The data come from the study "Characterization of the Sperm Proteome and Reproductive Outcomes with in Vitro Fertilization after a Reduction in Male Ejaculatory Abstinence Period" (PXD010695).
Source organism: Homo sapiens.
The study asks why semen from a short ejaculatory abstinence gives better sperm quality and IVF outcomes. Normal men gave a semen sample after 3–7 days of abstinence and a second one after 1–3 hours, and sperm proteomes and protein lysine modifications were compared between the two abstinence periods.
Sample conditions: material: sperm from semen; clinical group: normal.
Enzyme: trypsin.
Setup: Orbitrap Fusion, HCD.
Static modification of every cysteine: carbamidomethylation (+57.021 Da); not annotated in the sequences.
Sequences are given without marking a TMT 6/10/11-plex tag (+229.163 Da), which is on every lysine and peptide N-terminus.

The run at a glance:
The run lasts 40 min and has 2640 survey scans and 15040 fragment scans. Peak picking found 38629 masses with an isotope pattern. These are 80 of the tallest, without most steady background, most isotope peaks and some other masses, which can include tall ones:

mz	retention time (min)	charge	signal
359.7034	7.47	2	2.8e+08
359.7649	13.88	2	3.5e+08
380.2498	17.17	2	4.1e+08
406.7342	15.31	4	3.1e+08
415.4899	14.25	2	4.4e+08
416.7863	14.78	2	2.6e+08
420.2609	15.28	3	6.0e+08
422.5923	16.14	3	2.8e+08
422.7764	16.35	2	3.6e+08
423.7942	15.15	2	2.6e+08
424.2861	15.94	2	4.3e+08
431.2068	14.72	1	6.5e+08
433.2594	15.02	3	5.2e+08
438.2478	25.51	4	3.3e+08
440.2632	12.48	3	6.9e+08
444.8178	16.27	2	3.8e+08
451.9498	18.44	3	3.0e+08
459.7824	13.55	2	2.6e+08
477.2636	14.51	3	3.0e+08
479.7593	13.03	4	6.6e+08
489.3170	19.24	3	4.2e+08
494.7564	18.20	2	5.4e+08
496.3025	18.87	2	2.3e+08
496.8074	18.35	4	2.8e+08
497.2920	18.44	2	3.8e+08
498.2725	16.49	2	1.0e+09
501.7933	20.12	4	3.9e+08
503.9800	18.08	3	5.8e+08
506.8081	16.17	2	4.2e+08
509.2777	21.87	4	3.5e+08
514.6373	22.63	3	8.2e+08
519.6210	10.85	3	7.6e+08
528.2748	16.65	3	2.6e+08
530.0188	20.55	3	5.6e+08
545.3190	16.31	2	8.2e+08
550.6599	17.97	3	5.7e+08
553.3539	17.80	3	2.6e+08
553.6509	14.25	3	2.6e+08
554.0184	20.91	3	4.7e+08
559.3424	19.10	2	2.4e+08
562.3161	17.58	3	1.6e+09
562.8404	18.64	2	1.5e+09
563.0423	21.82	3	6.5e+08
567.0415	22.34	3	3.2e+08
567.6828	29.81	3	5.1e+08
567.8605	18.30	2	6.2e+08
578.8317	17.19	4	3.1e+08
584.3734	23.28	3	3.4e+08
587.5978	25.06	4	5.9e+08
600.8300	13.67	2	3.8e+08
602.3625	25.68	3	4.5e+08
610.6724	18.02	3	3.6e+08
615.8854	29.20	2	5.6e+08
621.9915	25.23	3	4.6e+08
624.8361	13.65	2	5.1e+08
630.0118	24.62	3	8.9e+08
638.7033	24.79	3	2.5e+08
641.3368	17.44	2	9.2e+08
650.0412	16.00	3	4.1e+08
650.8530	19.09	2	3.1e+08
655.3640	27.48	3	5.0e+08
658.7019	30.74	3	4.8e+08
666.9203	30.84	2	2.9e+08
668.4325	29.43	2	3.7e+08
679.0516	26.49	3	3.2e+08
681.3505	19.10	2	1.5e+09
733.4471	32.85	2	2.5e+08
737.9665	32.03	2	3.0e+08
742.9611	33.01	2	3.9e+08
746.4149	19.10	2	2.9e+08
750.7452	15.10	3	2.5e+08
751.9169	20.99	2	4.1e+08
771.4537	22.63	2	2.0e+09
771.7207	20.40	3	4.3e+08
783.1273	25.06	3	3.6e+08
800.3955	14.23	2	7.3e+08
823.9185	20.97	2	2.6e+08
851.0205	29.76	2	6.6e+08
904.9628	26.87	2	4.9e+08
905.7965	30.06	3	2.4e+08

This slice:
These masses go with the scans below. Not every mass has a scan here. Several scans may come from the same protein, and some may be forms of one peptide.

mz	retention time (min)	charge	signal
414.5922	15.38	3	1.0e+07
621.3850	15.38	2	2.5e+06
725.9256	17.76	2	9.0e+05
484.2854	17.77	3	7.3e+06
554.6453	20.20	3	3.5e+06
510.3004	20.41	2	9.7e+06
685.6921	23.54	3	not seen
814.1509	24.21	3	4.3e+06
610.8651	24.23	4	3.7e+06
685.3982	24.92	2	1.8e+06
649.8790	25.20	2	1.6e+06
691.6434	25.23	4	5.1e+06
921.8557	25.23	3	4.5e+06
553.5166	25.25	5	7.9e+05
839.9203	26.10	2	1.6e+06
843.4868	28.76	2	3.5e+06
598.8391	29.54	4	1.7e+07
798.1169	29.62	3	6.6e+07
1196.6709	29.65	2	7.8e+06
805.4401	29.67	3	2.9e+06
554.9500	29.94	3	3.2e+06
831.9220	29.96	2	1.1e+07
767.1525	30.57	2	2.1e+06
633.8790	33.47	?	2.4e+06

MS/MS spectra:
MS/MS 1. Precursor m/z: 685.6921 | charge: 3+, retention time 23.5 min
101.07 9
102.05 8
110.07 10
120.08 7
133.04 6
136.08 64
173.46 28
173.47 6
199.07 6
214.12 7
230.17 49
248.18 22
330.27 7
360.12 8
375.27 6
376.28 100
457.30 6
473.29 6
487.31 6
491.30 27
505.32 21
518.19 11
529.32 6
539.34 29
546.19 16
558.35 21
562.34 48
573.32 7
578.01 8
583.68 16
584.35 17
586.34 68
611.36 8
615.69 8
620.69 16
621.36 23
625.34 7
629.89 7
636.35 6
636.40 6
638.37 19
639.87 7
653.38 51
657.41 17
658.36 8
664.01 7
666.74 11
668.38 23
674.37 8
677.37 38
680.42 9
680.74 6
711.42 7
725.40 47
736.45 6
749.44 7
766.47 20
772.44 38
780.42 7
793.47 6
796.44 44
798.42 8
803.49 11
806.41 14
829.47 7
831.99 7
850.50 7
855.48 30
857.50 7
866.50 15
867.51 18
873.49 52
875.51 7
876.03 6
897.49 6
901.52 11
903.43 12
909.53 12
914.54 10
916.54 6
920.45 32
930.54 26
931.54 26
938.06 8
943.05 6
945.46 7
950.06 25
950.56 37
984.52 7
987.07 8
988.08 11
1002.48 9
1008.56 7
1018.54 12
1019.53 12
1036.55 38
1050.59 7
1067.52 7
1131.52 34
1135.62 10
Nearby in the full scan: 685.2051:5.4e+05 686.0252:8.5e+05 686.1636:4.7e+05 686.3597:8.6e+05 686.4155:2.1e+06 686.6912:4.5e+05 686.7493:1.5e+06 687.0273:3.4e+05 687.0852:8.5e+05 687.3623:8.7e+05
Hits: {"NLTVDTYVNEN[Deamidated]GEK": "99%"}
From: Protein-glutamine gamma-glutamyltransferase 4 (TGM4, P49221)
Interpreted peaks:
y1 376.28
immonium Y 136.08
b6 873.49
whole tag 230.17
y3 562.34
b5 772.44
b7 1036.55
y4 677.37
y6 920.45
b6-H2O 855.48
b3 558.35
y2 505.32
b4 657.41
y5 806.41
b7-H2O 1018.54
y6-NH3 903.43
b8 1135.62
immonium E 102.05
a7 1008.56
b2 457.30
y2-H2O 487.31

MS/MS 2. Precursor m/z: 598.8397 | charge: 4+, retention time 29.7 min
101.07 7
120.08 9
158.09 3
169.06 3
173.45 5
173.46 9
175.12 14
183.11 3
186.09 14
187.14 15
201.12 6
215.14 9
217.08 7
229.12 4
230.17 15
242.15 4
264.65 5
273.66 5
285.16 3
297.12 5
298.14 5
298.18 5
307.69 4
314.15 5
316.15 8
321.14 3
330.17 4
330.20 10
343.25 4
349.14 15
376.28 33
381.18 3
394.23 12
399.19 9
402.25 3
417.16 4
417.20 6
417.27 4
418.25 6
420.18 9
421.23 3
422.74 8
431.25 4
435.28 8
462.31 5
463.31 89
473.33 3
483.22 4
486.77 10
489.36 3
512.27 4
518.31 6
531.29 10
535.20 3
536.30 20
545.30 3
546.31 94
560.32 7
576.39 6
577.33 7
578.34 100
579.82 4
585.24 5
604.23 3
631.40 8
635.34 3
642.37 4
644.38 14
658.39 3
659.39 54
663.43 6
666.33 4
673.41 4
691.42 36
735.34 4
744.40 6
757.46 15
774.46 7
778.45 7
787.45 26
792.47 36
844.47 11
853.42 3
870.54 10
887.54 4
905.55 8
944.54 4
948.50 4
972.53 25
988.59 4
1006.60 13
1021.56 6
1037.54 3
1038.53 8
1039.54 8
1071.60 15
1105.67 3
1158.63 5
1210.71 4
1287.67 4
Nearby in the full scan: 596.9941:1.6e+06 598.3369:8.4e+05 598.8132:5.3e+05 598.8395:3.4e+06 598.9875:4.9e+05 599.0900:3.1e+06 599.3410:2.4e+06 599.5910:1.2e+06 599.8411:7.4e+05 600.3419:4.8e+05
Hits: {"TSQIQGQVSEVTLTLDSK": "99%"}
From: Protein-glutamine gamma-glutamyltransferase 4 (TGM4, P49221)
Interpreted peaks:
y3 578.34
b3 546.31
y2 463.31
b4 659.39
y4 691.42
y5 792.47
y1 376.28
b5 787.45
b7 972.53
b8 1071.60
int. TL-CO 187.14
whole tag 230.17
int. QG 186.09
y7 1006.60
b6 844.47
int. TL 215.14
y6 905.55
int. VSE 316.15
a4 631.40
immonium Q 101.07
int. SE 217.08
y3-H2O 560.32
y5-H2O 774.46
b2 418.25
int. VT 201.12
int. SEVT 417.20
a3 518.31
int. VSE-H2O 298.14
int. QGQ 314.15
b9 1158.63
int. QI 242.15
y4-H2O 673.41
b10 1287.67
int. EV 229.12
y7-H2O 988.59
int. EVT 330.17
b4-NH3 642.37
a7 944.54
y6-H2O 887.54
int. VT-H2O 183.11
y8 1105.67
int. GQV 285.16
int. QG-CO 158.09

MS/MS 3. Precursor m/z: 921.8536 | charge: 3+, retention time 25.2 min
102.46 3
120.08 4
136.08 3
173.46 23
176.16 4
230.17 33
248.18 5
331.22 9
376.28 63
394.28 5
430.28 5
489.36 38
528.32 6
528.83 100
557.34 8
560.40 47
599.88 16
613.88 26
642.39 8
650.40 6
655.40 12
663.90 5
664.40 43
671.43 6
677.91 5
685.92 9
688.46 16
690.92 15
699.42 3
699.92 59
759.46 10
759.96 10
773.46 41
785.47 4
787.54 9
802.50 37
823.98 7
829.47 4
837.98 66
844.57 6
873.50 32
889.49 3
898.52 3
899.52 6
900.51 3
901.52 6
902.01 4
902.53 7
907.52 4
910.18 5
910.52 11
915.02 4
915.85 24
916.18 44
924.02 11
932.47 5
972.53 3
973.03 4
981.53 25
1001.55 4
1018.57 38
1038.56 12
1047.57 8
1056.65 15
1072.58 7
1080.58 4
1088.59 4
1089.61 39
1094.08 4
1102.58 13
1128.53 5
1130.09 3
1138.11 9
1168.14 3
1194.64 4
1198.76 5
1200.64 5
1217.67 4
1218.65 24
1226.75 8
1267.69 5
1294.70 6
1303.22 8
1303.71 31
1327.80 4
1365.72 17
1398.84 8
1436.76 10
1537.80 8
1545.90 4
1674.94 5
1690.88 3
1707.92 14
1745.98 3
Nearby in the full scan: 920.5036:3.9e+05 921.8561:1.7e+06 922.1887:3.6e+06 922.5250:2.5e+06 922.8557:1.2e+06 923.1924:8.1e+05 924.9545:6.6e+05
Hits: {"TVKGPDGLTAFEATDNQAIK": "99%"}
From: Myotrophin (MTPN, P58546)
Interpreted peaks:
b6++ 528.83
b12++ 837.98
y1 376.28
b10++ 699.92
y3 560.40
p-NH3+++ 916.18
b9++ 664.40
b11++ 773.46
y8 1089.61
y2 489.36
y7 1018.57
y5 802.50
whole tag 230.17
b13++ 873.50
b8++ 613.88
b15++ 981.53
y9 1218.65
p-H2O+++ 915.85
y10 1365.72
y4 688.46
b6 1056.65
b10-H2O++ 690.92
y14 1707.92
b17++ 1102.58
b9-H2O++ 655.40
b16++ 1038.56
b14++ 924.02
y11 1436.76
b18++ 1138.11
b3 787.54
b1 331.22
b7++ 557.34
y12 1537.80
b10 1398.84
b8 1226.75
y8-NH3 1072.58
b4 844.57
y6-H2O 899.52
y4-NH3 671.43
b12 1674.94
a8 1198.76
b2 430.28
y9-H2O 1200.64
b3++ 394.28
b15-H2O++ isotope 973.03
b14-H2O++ 915.02
b19++ 1194.64
y5-NH3 785.47
immonium F 120.08
b9 1327.80
b11 1545.90
y7-NH3 1001.55
b17-NH3++ 1094.08
y14-NH3 1690.88
b13 1745.98
b15-H2O++ 972.53

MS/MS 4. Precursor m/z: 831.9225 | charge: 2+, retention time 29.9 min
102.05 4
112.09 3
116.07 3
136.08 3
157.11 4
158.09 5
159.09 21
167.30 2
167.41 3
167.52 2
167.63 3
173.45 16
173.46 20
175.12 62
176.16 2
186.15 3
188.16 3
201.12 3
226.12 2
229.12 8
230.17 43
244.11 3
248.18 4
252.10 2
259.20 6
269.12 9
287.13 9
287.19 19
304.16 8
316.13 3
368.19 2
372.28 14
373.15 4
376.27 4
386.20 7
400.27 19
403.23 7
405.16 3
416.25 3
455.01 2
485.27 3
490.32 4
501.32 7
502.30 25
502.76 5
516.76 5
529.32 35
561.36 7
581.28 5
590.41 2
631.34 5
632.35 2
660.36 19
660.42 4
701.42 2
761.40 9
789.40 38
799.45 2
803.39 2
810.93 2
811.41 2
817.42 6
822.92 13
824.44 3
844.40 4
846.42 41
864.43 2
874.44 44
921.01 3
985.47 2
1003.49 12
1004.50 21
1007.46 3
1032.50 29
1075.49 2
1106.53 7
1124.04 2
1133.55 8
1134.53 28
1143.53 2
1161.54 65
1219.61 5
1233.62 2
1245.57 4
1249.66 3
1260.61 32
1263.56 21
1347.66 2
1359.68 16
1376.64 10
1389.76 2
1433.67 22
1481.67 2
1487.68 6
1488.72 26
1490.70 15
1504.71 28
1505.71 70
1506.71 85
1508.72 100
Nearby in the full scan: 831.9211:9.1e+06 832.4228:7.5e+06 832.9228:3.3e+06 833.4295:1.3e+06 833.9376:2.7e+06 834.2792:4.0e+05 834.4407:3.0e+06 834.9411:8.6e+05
Hits: {"GLEMEGWEVVER": "99%"}
From: DnaJ homolog subfamily C member 11 (DNAJC11, Q9NVH1)
Interpreted peaks:
b8 1161.54
y1 175.12
y7 874.44
whole tag 230.17
b6 846.42
b5 789.40
b3 529.32
b9 1260.61
b7 1032.50
y9 1134.53
b11 1488.72
y4 502.30
a7 1004.50
immonium W 159.09
y10 1263.56
b2 400.27
b4 660.36
b1 287.19
b10 1359.68
a2 372.28
p-H2O++ 822.92
y8 1003.49
y11 1376.64
y2-NH3 287.13
a5 761.40
int. EV 229.12
a8 1133.55
y2 304.16
a3 501.32
y3-NH3 386.20
y3 403.23
y6 817.42
a1 259.20
y5 631.34
y1-NH3 158.09
int. EGW 373.15
immonium E 102.05
y1-H2O 157.11
int. GW 244.11
int. WE 316.13
int. EV-CO 201.12
y4-NH3 485.27
immonium R-NH3 112.09
b8-H2O 1143.53
y8-H2O 985.47

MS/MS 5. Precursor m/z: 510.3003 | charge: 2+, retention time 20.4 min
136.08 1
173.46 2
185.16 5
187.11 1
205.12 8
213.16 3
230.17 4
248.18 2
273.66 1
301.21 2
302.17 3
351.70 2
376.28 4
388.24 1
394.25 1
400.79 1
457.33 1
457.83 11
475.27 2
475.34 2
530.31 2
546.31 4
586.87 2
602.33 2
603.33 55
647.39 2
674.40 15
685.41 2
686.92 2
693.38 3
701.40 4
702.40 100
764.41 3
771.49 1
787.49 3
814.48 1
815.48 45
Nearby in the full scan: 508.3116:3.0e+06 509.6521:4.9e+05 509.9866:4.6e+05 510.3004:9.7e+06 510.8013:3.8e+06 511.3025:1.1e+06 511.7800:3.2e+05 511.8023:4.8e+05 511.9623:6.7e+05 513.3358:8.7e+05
Hits: {"ASSAGVLVS": "99%"}
From: Prefoldin subunit 2 (PFDN2, Q9UHV9)
Interpreted peaks:
b6 702.40
b5 603.33
b7 815.48
a6 674.40
y2 205.12
int. VL-CO 185.16
b4 546.31
whole tag 230.17
int. VL 213.16
a7 787.49
b3 475.27
b1 301.21
y2-H2O 187.11
b2 388.24

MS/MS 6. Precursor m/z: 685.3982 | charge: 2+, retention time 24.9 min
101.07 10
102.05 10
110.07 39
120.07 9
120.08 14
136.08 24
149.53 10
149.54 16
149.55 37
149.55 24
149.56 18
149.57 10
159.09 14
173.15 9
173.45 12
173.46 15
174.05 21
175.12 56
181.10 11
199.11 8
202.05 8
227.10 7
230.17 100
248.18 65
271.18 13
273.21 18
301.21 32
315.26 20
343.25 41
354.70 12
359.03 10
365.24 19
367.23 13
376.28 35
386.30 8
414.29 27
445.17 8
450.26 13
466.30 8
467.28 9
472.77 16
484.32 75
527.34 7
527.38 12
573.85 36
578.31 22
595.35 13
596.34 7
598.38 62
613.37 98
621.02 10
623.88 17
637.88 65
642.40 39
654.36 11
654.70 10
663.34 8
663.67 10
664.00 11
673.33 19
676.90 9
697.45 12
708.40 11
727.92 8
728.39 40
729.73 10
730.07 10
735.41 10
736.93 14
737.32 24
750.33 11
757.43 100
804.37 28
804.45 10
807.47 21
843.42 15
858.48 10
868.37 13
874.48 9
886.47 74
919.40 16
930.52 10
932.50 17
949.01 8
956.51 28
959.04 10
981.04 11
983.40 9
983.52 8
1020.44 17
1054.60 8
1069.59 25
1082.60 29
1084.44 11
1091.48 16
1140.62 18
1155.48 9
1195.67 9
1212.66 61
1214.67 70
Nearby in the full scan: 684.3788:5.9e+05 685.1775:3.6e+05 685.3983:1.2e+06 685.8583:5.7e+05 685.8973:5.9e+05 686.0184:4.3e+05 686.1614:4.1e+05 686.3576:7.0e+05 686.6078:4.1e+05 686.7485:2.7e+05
Hits: {"AILDDEPVIR": "99%"}
From: Protein-glutamine gamma-glutamyltransferase 4 (TGM4, P49221)
Interpreted peaks:
whole tag 230.17
b5 757.43
y5 613.37
y4 484.32
b6 886.47
y1 175.12
y6 728.39
b4 642.40
b1 301.21
b8 1082.60
y8 956.51
b2 414.29
y9 1069.59
a1 273.21
y7 843.42
y2-NH3 271.18
b3 527.38
immonium E 102.05
a6 858.48
b7 983.52
a2 386.30
a8 1054.60
y5-NH3 596.34

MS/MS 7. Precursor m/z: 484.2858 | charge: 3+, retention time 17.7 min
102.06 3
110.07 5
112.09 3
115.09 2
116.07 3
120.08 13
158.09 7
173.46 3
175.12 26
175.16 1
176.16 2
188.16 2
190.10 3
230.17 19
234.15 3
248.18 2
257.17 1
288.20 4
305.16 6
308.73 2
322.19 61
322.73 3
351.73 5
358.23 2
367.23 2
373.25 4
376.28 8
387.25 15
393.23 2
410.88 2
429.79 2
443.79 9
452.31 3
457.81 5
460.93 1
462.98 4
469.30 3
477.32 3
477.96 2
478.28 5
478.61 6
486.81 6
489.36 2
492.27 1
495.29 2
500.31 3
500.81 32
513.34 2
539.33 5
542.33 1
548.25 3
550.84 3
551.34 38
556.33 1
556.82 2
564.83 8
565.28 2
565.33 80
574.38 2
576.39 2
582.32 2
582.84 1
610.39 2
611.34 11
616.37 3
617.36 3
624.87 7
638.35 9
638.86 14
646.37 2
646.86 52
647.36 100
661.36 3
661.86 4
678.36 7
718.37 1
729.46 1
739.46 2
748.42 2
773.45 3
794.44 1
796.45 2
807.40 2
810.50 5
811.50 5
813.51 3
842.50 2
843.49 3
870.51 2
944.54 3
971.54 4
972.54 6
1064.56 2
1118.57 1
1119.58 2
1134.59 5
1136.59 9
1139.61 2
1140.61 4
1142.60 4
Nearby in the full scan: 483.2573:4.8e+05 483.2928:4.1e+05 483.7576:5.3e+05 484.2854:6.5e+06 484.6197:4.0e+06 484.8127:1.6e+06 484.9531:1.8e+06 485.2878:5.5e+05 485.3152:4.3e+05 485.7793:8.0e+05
Hits: {"GKELNEFR": "99%"}
From: Prefoldin subunit 2 (PFDN2, Q9UHV9)
Interpreted peaks:
b6++ 565.33
y2 322.19
b5++ 500.81
y1 175.12
whole tag 230.17
b3++ 387.25
b7++ 638.86
immonium F 120.08
b4++ 443.79
y1-NH3 158.09
y5 678.36
p-NH3+++ 478.61
y2-NH3 305.16
p-H2O+++ 478.28
immonium R-NH3 112.09
b2++ 322.73
immonium E 102.06
y4-NH3 548.25
y4 565.28
y6 807.40
b6-NH3++ 556.82
y7++ 582.84
b6-H2O++ 556.33

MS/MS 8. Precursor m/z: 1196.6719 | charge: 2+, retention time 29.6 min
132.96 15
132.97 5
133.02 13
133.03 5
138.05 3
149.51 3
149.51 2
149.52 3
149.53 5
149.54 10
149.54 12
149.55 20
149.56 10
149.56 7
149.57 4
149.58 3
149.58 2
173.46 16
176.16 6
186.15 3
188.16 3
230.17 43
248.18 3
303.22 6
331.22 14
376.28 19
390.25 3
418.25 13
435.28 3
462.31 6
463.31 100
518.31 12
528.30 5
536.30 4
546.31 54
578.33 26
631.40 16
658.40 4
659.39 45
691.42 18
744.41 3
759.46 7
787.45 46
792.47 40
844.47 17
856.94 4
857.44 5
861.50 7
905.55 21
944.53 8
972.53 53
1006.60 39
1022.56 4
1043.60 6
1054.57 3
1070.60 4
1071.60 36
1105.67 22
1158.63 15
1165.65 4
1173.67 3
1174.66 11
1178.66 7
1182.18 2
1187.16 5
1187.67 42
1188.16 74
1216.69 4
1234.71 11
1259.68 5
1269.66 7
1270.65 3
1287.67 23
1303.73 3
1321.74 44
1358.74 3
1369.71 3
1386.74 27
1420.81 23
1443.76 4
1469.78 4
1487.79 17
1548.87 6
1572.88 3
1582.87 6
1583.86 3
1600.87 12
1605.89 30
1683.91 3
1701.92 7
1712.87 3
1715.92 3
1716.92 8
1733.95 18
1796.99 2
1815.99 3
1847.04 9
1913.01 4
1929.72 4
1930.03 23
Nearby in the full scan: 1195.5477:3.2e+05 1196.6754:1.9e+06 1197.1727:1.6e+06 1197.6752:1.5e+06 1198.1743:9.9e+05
Same neutral mass as scan 2, in a different charge state and at about the same time. Recurring here: scan 2's y1, y2, y3, y4, y5, y6, y7 and y8.
Hits: {"TSQIQGQVSEVTLTLDSK": "99%"}
From: Protein-glutamine gamma-glutamyltransferase 4 (TGM4, P49221)
Interpreted peaks:
y2 463.31
p-NH3++ 1188.16
b3 546.31
b7 972.53
b5 787.45
b4 659.39
y10 1321.74
whole tag 230.17
p-H2O++ 1187.67
y5 792.47
y7 1006.60
b8 1071.60
y13 1605.89
b11 1386.74
y3 578.33
b10 1287.67
y11 1420.81
b16 1930.03
y8 1105.67
y6 905.55
y1 376.28
y4 691.42
y14 1733.95
b6 844.47
b12 1487.79
a4 631.40
b9 1158.63
b1 331.22
b2 418.25
b13 1600.87
a3 518.31
y9 1234.71
y15 1847.04
a7 944.53
y14-NH3 1716.92
a5 759.46
b14 1701.92
b10-H2O 1269.66
a1 303.22
b13-H2O 1582.87
y12 1548.87
a8 1043.60
b3-H2O 528.30
a10 1259.68
y17-H2O++ 1022.56
b16-NH3 1913.01
b12-H2O 1469.78
y9-H2O 1216.69
b10-NH3 1270.65
b8-NH3 1054.57
b14-H2O 1683.91
y10-H2O 1303.73
a13 1572.88
b13-NH3 1583.86
b11-NH3 1369.71
a2 390.25
b15-H2O 1796.99

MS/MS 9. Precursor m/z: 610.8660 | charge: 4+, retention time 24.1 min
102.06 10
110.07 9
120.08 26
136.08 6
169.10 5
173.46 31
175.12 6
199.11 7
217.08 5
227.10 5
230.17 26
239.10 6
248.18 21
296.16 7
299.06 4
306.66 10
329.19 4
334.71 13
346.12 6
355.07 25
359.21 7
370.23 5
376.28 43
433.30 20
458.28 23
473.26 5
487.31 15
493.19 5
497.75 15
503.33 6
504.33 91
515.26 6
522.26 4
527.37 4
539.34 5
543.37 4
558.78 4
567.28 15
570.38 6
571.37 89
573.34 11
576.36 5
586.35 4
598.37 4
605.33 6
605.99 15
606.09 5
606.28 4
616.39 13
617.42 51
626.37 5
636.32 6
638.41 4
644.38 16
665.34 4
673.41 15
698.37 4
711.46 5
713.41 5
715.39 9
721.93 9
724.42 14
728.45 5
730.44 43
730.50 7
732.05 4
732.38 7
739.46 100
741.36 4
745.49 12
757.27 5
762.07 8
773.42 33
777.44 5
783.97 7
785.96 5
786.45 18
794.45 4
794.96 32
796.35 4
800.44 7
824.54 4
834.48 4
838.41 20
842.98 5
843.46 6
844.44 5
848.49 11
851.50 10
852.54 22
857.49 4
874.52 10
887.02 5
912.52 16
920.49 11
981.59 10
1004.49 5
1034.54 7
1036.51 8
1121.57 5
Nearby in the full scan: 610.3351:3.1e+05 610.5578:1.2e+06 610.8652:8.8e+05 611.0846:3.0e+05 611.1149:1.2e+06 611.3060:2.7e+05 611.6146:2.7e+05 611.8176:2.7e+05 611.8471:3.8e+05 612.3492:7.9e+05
Hits: {"EVLPALENNKEQIQK": "99%"}
From: Prefoldin subunit 2 (PFDN2, Q9UHV9)
Interpreted peaks:
b5 739.46
y2 504.33
b3 571.37
y3 617.42
y1 376.28
y8++ 730.44
y9++ 794.96
whole tag 230.17
b2 458.28
b6 852.54
y9-NH3++ 786.45
b12++ 912.52
y7++ 673.41
y2-NH3 487.31
y6++ 616.39
b11++ 848.49
b7 981.59
immonium E 102.06
y10++ 851.50
y5 874.52
int. ENNK 715.39
y8-NH3++ 721.93
b1 359.21
b10++ 783.97
y4-NH3 728.45
y9-H2O++ 785.96
y10-NH3++ 842.98
a5 711.46
int. PA 169.10
y11++ 887.02
int. NNK 586.35
a3 543.37
y5-NH3 857.49
a6 824.54

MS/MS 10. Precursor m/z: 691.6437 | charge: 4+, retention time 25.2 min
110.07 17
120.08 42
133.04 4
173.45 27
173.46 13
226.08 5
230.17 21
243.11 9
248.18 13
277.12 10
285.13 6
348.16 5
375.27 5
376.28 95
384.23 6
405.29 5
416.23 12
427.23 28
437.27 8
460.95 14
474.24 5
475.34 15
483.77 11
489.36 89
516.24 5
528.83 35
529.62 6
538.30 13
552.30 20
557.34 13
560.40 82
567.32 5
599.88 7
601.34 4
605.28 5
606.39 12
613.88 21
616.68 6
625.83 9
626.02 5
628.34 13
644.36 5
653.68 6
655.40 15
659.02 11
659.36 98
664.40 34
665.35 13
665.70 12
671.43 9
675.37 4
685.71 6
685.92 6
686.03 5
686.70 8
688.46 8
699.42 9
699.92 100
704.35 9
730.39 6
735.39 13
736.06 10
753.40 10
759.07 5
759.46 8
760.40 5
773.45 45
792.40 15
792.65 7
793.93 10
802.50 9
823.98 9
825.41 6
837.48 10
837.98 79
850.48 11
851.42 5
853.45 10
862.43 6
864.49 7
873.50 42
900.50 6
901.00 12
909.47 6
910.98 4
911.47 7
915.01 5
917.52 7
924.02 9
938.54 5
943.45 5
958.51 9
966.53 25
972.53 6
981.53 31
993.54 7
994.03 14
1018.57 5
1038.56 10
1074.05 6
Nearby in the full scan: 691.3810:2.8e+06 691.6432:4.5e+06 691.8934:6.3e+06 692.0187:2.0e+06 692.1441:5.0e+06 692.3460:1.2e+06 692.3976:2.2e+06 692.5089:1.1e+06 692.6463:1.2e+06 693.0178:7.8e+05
Same neutral mass as scan 3, in a different charge state and at about the same time. The peaks in common include that scan's b15++, b16++, y1, y2, y3, y4, y5 and y7.
Hits: {"TVKGPDGLTAFEATDNQAIK": "99%"}
From: Myotrophin (MTPN, P58546)
Interpreted peaks:
b10++ 699.92
y1 376.28
y2 489.36
y3 560.40
b12++ 837.98
b11++ 773.45
b13++ 873.50
immonium F 120.08
b6++ 528.83
b9++ 664.40
b15++ 981.53
int. NQAI 427.23
b8++ 613.88
whole tag 230.17
b9-H2O++ 655.40
b7++ 557.34
int. FE 277.12
b16++ 1038.56
b14++ 924.02
int. NQ 243.11
y4-NH3 671.43
y5 802.50
y4 688.46
y6 917.52
b13-H2O++ 864.49
b15-H2O++ 972.53
y6-NH3 900.50
y12-H2O++ 760.40
y7 1018.57
b14-H2O++ 915.01
int. AFE 348.16

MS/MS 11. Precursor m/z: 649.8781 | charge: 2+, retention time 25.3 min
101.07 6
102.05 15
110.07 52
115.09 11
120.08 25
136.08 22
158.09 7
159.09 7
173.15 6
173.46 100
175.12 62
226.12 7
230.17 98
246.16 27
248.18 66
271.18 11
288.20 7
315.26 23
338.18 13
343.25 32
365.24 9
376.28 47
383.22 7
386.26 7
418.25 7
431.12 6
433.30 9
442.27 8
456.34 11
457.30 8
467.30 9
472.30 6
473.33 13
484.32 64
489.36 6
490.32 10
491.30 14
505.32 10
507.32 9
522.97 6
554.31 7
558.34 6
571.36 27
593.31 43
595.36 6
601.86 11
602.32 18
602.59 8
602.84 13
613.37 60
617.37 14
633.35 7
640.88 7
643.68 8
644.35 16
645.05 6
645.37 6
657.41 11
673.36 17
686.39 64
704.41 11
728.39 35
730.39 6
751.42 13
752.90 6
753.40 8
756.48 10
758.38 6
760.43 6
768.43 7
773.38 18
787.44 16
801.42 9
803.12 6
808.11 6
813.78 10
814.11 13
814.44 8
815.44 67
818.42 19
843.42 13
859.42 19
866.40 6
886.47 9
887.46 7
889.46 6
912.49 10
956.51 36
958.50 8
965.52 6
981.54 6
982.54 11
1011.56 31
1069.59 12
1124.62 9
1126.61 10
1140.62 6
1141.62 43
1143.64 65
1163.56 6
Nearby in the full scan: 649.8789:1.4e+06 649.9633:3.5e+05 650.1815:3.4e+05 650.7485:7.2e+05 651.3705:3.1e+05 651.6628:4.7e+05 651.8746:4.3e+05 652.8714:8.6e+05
Against scan 6, this peptide measures about 71.04 Da lighter. The peaks in common include that scan's y1, y4, y5, y6, y7 and y8. Moved by the same mass: that scan's b2 to 343.25 (b1 here), b3 to 456.34 (b2 here), b4 to 571.36 (b3 here), b5 to 686.39 (b4 here), b6 to 815.44 (b5 here).
Hits: {"ILDDEPVIR": "99%"}
From: Protein-glutamine gamma-glutamyltransferase 4 (TGM4, P49221)
Interpreted peaks:
whole tag 230.17
b5 815.44
y4 484.32
b4 686.39
y1 175.12
y5 613.37
y8 956.51
y6 728.39
b1 343.25
b7 1011.56
b3 571.36
a1 315.26
a5 787.44
immonium E 102.05
y7 843.42
b2 456.34
y2-NH3 271.18
b6 912.49
y4-NH3 467.30
y2 288.20
p-H2O++ 640.88
y1-NH3 158.09
y5-H2O 595.36

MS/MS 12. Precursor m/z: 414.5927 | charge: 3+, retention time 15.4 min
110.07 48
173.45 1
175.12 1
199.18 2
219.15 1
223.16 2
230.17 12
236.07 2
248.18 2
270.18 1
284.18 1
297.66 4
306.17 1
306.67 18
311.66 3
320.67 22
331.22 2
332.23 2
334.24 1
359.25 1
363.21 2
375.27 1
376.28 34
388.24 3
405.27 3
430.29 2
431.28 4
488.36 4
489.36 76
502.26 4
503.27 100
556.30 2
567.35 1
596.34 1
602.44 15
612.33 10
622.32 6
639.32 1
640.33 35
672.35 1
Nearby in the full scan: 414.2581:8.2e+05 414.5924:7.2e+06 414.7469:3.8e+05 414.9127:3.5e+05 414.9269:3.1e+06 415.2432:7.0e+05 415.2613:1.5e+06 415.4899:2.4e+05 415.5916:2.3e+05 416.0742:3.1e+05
Hits: {"TGN[Deamidated]HILK": "99%"}
From: Protein-glutamine gamma-glutamyltransferase 4 (TGM4, P49221)
Interpreted peaks:
b3 503.27
y2 489.36
immonium H 110.07
b4 640.33
y1 376.28
b4++ 320.67
y3 602.44
whole tag 230.17
a4 612.33
b4-H2O 622.32
b2 388.24
b4-H2O++ 311.66
b1 331.22
y1-NH3 359.25

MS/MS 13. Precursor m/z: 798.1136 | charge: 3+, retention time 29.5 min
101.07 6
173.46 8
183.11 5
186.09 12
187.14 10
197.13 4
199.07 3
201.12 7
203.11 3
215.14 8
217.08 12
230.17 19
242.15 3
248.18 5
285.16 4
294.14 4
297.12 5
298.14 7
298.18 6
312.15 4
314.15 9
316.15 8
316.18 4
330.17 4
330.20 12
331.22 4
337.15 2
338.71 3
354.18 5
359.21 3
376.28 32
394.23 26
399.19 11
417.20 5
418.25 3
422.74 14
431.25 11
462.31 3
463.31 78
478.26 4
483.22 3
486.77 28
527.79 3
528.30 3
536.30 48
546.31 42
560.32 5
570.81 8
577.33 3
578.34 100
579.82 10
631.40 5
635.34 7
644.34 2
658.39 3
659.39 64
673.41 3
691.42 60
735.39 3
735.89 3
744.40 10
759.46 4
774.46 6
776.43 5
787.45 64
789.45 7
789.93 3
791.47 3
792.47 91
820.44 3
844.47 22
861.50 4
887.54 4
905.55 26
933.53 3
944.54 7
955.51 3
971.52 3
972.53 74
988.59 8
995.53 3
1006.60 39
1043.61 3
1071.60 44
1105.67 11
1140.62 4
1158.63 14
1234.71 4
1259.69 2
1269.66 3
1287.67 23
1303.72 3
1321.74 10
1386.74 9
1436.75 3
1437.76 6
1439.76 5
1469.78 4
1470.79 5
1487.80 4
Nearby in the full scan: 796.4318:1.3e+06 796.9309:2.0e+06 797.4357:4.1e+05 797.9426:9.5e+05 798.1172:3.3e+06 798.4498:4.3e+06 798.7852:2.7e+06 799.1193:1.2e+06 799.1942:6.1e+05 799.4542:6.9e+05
The same neutral mass as scan 8, at another charge and at about the same time. Recurring here: scan 8's y3, y4, y5, y6, y7, y8, y9 and y10.
Hits: {"TSQIQGQVSEVTLTLDSK": "99%"}
From: Protein-glutamine gamma-glutamyltransferase 4 (TGM4, P49221)
Interpreted peaks:
y3 578.34
y5 792.47
y2 463.31
b7 972.53
b4 659.39
b5 787.45
y4 691.42
b8 1071.60
b3 546.31
y7 1006.60
y1 376.28
y6 905.55
b10 1287.67
b6 844.47
whole tag 230.17
b9 1158.63
int. SE 217.08
int. QG 186.09
y8 1105.67
y10 1321.74
int. TL-CO 187.14
b11 1386.74
int. QGQ 314.15
int. TL 215.14
int. VSE 316.15
y7-H2O 988.59
a7 944.54
int. VT 201.12
int. VSE-H2O 298.14
int. TLT-H2O 298.18
y5-H2O 774.46
immonium Q 101.07
int. SEVT 417.20
a4 631.40
b12-H2O isotope 1470.79
y3-H2O 560.32
int. VT-H2O 183.11
y9 1234.71
int. TLT 316.18
b1 331.22
y6-H2O 887.54
b12-H2O 1469.78
int. EVT 330.17
int. EVT-H2O 312.15
b9-H2O 1140.62
int. GQV 285.16
a5 759.46
b12 1487.80
int. TL-H2O 197.13
int. QI 242.15
b2 418.25
a8 1043.61
b10-H2O 1269.66
int. SE-H2O 199.07
b7-NH3 955.51
y10-H2O 1303.72
y4-H2O 673.41
b3-H2O 528.30
a10 1259.69

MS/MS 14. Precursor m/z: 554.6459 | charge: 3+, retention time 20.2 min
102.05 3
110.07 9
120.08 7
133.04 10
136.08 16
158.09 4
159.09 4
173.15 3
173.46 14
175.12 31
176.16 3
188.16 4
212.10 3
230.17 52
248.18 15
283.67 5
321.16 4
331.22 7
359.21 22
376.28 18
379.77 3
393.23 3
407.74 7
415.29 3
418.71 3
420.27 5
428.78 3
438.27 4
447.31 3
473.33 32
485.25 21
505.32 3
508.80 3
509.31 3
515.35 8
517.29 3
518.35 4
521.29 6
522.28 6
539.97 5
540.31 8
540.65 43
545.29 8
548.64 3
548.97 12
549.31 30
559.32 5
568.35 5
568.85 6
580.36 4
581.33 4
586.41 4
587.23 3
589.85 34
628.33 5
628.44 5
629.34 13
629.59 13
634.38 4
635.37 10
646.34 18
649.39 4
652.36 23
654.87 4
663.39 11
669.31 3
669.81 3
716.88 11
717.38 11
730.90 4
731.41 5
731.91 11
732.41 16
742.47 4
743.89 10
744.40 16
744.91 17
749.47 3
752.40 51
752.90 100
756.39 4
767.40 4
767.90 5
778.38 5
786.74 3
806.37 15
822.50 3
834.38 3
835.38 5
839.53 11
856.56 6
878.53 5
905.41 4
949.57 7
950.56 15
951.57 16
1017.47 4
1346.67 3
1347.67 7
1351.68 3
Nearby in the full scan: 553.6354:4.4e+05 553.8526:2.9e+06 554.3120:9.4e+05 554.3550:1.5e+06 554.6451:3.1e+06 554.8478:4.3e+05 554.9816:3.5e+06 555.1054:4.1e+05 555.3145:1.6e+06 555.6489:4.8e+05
Hits: {"EWTCPNLKR": "99%"}
From: Constitutive coactivator of PPAR-gamma-like protein 1 (FAM120A, Q9NZB2)
Interpreted peaks:
whole tag 230.17
y1 175.12
y8++ 652.36
b1 359.21
b3 646.34
b8++ isotope 744.91
b8++ 744.40
b4 806.37
p-NH3+++ 548.97
y5-NH3 839.53
immonium C(cam) 133.04
y2-NH3 515.35
b2 545.29
a1 331.22
y5 856.56
a4 778.38
b3-H2O 628.33
y7++ 559.32
y5-NH3++ 420.27
y3-NH3 628.44
y4-NH3 742.47
b6 1017.47
y1-NH3 158.09
immonium W 159.09
a2 517.29
p-H2O+++ 548.64
y5++ 428.78
immonium E 102.05
y6++ 508.80

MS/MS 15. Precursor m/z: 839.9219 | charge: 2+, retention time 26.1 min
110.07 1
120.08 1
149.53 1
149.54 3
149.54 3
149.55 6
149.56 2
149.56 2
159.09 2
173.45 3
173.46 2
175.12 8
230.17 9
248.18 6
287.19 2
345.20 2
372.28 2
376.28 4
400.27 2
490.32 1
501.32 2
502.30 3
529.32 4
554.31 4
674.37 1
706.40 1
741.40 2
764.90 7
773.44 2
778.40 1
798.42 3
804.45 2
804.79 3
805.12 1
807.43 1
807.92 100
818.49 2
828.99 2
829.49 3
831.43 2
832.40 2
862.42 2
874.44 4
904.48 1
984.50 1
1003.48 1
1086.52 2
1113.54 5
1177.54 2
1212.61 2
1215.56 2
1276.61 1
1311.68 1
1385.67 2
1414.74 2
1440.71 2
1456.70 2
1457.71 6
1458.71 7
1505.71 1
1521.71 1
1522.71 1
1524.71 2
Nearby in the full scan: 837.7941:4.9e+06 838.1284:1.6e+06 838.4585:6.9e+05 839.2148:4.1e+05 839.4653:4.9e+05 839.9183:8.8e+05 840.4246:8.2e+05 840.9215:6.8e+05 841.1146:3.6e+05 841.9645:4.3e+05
Relative to scan 4, the neutral mass is about 16.00 Da heavier. The peaks in common include scan 4's b1, b2, b3, y1, y4, y7 and y8. Shifted by that mass: that scan's b6 to 862.42, b8 to 1177.54, b9 to 1276.61.
Hits: {"GLEM[Oxidation]EGWEVVER": "90%"}
From: DnaJ homolog subfamily C member 11 (DNAJC11, Q9NVH1)
Interpreted peaks:
p-CH4SO++ 807.92
whole tag 230.17
y1 175.12
b8-CH4SO 1113.54
y7 874.44
b3 529.32
y4 502.30
b6-CH4SO 798.42
b9-CH4SO 1212.61
y9-CH4SO 1086.52
a3 501.32
b11-CH4SO 1440.71
y10-CH4SO 1215.56
b2 400.27
a2 372.28
b1 287.19
immonium W 159.09
b5-CH4SO 741.40
b8 1177.54
b6 862.42
y8 1003.48
b7-CH4SO 984.50
b9 1276.61
b10-CH4SO 1311.68

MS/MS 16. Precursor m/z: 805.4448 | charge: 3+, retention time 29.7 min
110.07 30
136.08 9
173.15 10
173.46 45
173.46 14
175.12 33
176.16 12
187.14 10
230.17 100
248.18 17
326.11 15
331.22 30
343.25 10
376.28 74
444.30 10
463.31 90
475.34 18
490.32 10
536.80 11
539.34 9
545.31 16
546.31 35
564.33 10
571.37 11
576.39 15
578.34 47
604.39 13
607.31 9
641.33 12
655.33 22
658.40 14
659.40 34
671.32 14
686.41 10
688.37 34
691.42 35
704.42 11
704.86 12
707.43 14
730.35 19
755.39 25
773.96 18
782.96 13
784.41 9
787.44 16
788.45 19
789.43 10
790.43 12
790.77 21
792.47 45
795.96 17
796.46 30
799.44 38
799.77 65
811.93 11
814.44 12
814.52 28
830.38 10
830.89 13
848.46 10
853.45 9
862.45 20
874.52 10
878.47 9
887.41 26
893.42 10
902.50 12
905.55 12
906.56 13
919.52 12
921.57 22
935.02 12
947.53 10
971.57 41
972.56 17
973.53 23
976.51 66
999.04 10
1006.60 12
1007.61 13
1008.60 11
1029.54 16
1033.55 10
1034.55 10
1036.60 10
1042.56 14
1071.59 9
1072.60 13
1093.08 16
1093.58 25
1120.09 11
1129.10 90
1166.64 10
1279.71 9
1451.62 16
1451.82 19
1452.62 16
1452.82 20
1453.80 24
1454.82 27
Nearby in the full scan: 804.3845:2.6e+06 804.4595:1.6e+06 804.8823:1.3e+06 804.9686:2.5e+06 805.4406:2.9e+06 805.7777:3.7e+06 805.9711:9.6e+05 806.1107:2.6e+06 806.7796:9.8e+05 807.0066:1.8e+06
Against scan 2, the neutral mass is about 21.98 Da heavier. The peaks in common include that scan's b8, y1, y2, y3, y4, y5, y6 and y7.
Hits: {"TSQIQGQVSEVTLTLDSK with a sodium ion in place of a proton (+21.982 Da); the site is not settled": "90%"}
From: Protein-glutamine gamma-glutamyltransferase 4 (TGM4, P49221)
Interpreted peaks:
whole tag 230.17
y2 463.31
y1 376.28
p-NH3+++ 799.77
y3 578.34
y5 792.47
p-H2O+++ 799.44
b3 546.31
y4 691.42
b4 659.40
b1 331.22
b5 787.44
y17++ 1042.56
y7 isotope 1007.61
y6 isotope 906.56
y7 1006.60
y6 905.55
y13++ 814.44
y15++ 935.02
y16++ 999.04
y17-H2O++ 1033.55
y14++ 878.47
b8 1071.59

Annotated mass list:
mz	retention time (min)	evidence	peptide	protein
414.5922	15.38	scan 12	TGN[Deamidated]HILK	TGM4
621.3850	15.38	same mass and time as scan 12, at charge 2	TGN[Deamidated]HILK	TGM4
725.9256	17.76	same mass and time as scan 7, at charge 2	GKELNEFR	PFDN2
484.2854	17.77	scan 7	GKELNEFR	PFDN2
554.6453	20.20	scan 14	EWTCPNLKR	FAM120A
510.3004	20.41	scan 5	ASSAGVLVS	PFDN2
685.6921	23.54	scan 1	NLTVDTYVNEN[Deamidated]GEK	TGM4
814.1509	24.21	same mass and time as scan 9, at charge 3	EVLPALENNKEQIQK	PFDN2
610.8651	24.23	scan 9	EVLPALENNKEQIQK	PFDN2
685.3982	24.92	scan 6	AILDDEPVIR	TGM4
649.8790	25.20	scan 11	ILDDEPVIR	TGM4
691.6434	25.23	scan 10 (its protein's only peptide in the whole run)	TVKGPDGLTAFEATDNQAIK	MTPN (rests on one peptide)
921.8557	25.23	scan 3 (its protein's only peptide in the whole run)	TVKGPDGLTAFEATDNQAIK	MTPN (rests on one peptide)
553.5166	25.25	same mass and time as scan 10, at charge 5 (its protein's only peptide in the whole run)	TVKGPDGLTAFEATDNQAIK	MTPN (rests on one peptide)
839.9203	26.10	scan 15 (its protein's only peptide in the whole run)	GLEM[Oxidation]EGWEVVER	DNAJC11 (rests on one peptide)
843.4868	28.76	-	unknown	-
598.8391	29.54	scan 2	TSQIQGQVSEVTLTLDSK	TGM4
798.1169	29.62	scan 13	TSQIQGQVSEVTLTLDSK	TGM4
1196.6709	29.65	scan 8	TSQIQGQVSEVTLTLDSK	TGM4
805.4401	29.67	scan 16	TSQIQGQVSEVTLTLDSK with a sodium ion in place of a proton (+21.982 Da); the site is not settled	TGM4
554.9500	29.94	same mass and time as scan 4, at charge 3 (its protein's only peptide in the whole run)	GLEMEGWEVVER	DNAJC11 (rests on one peptide)
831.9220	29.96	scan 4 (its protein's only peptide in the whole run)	GLEMEGWEVVER	DNAJC11 (rests on one peptide)
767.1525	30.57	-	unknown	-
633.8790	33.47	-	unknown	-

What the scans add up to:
- Scans 1, 2, 6, 8, 11, 12, 13 and 16: 5 peptides of Protein-glutamine gamma-glutamyltransferase 4 (TGM4, P49221). These scans cover residues 122-128, 301-314, 529-546 and 553-562 of its 684 residues.
- Scans 5, 7 and 9: 3 peptides of Prefoldin subunit 2 (PFDN2, Q9UHV9). These scans cover residues 85-99, 112-119 and 146-154 of its 154 residues.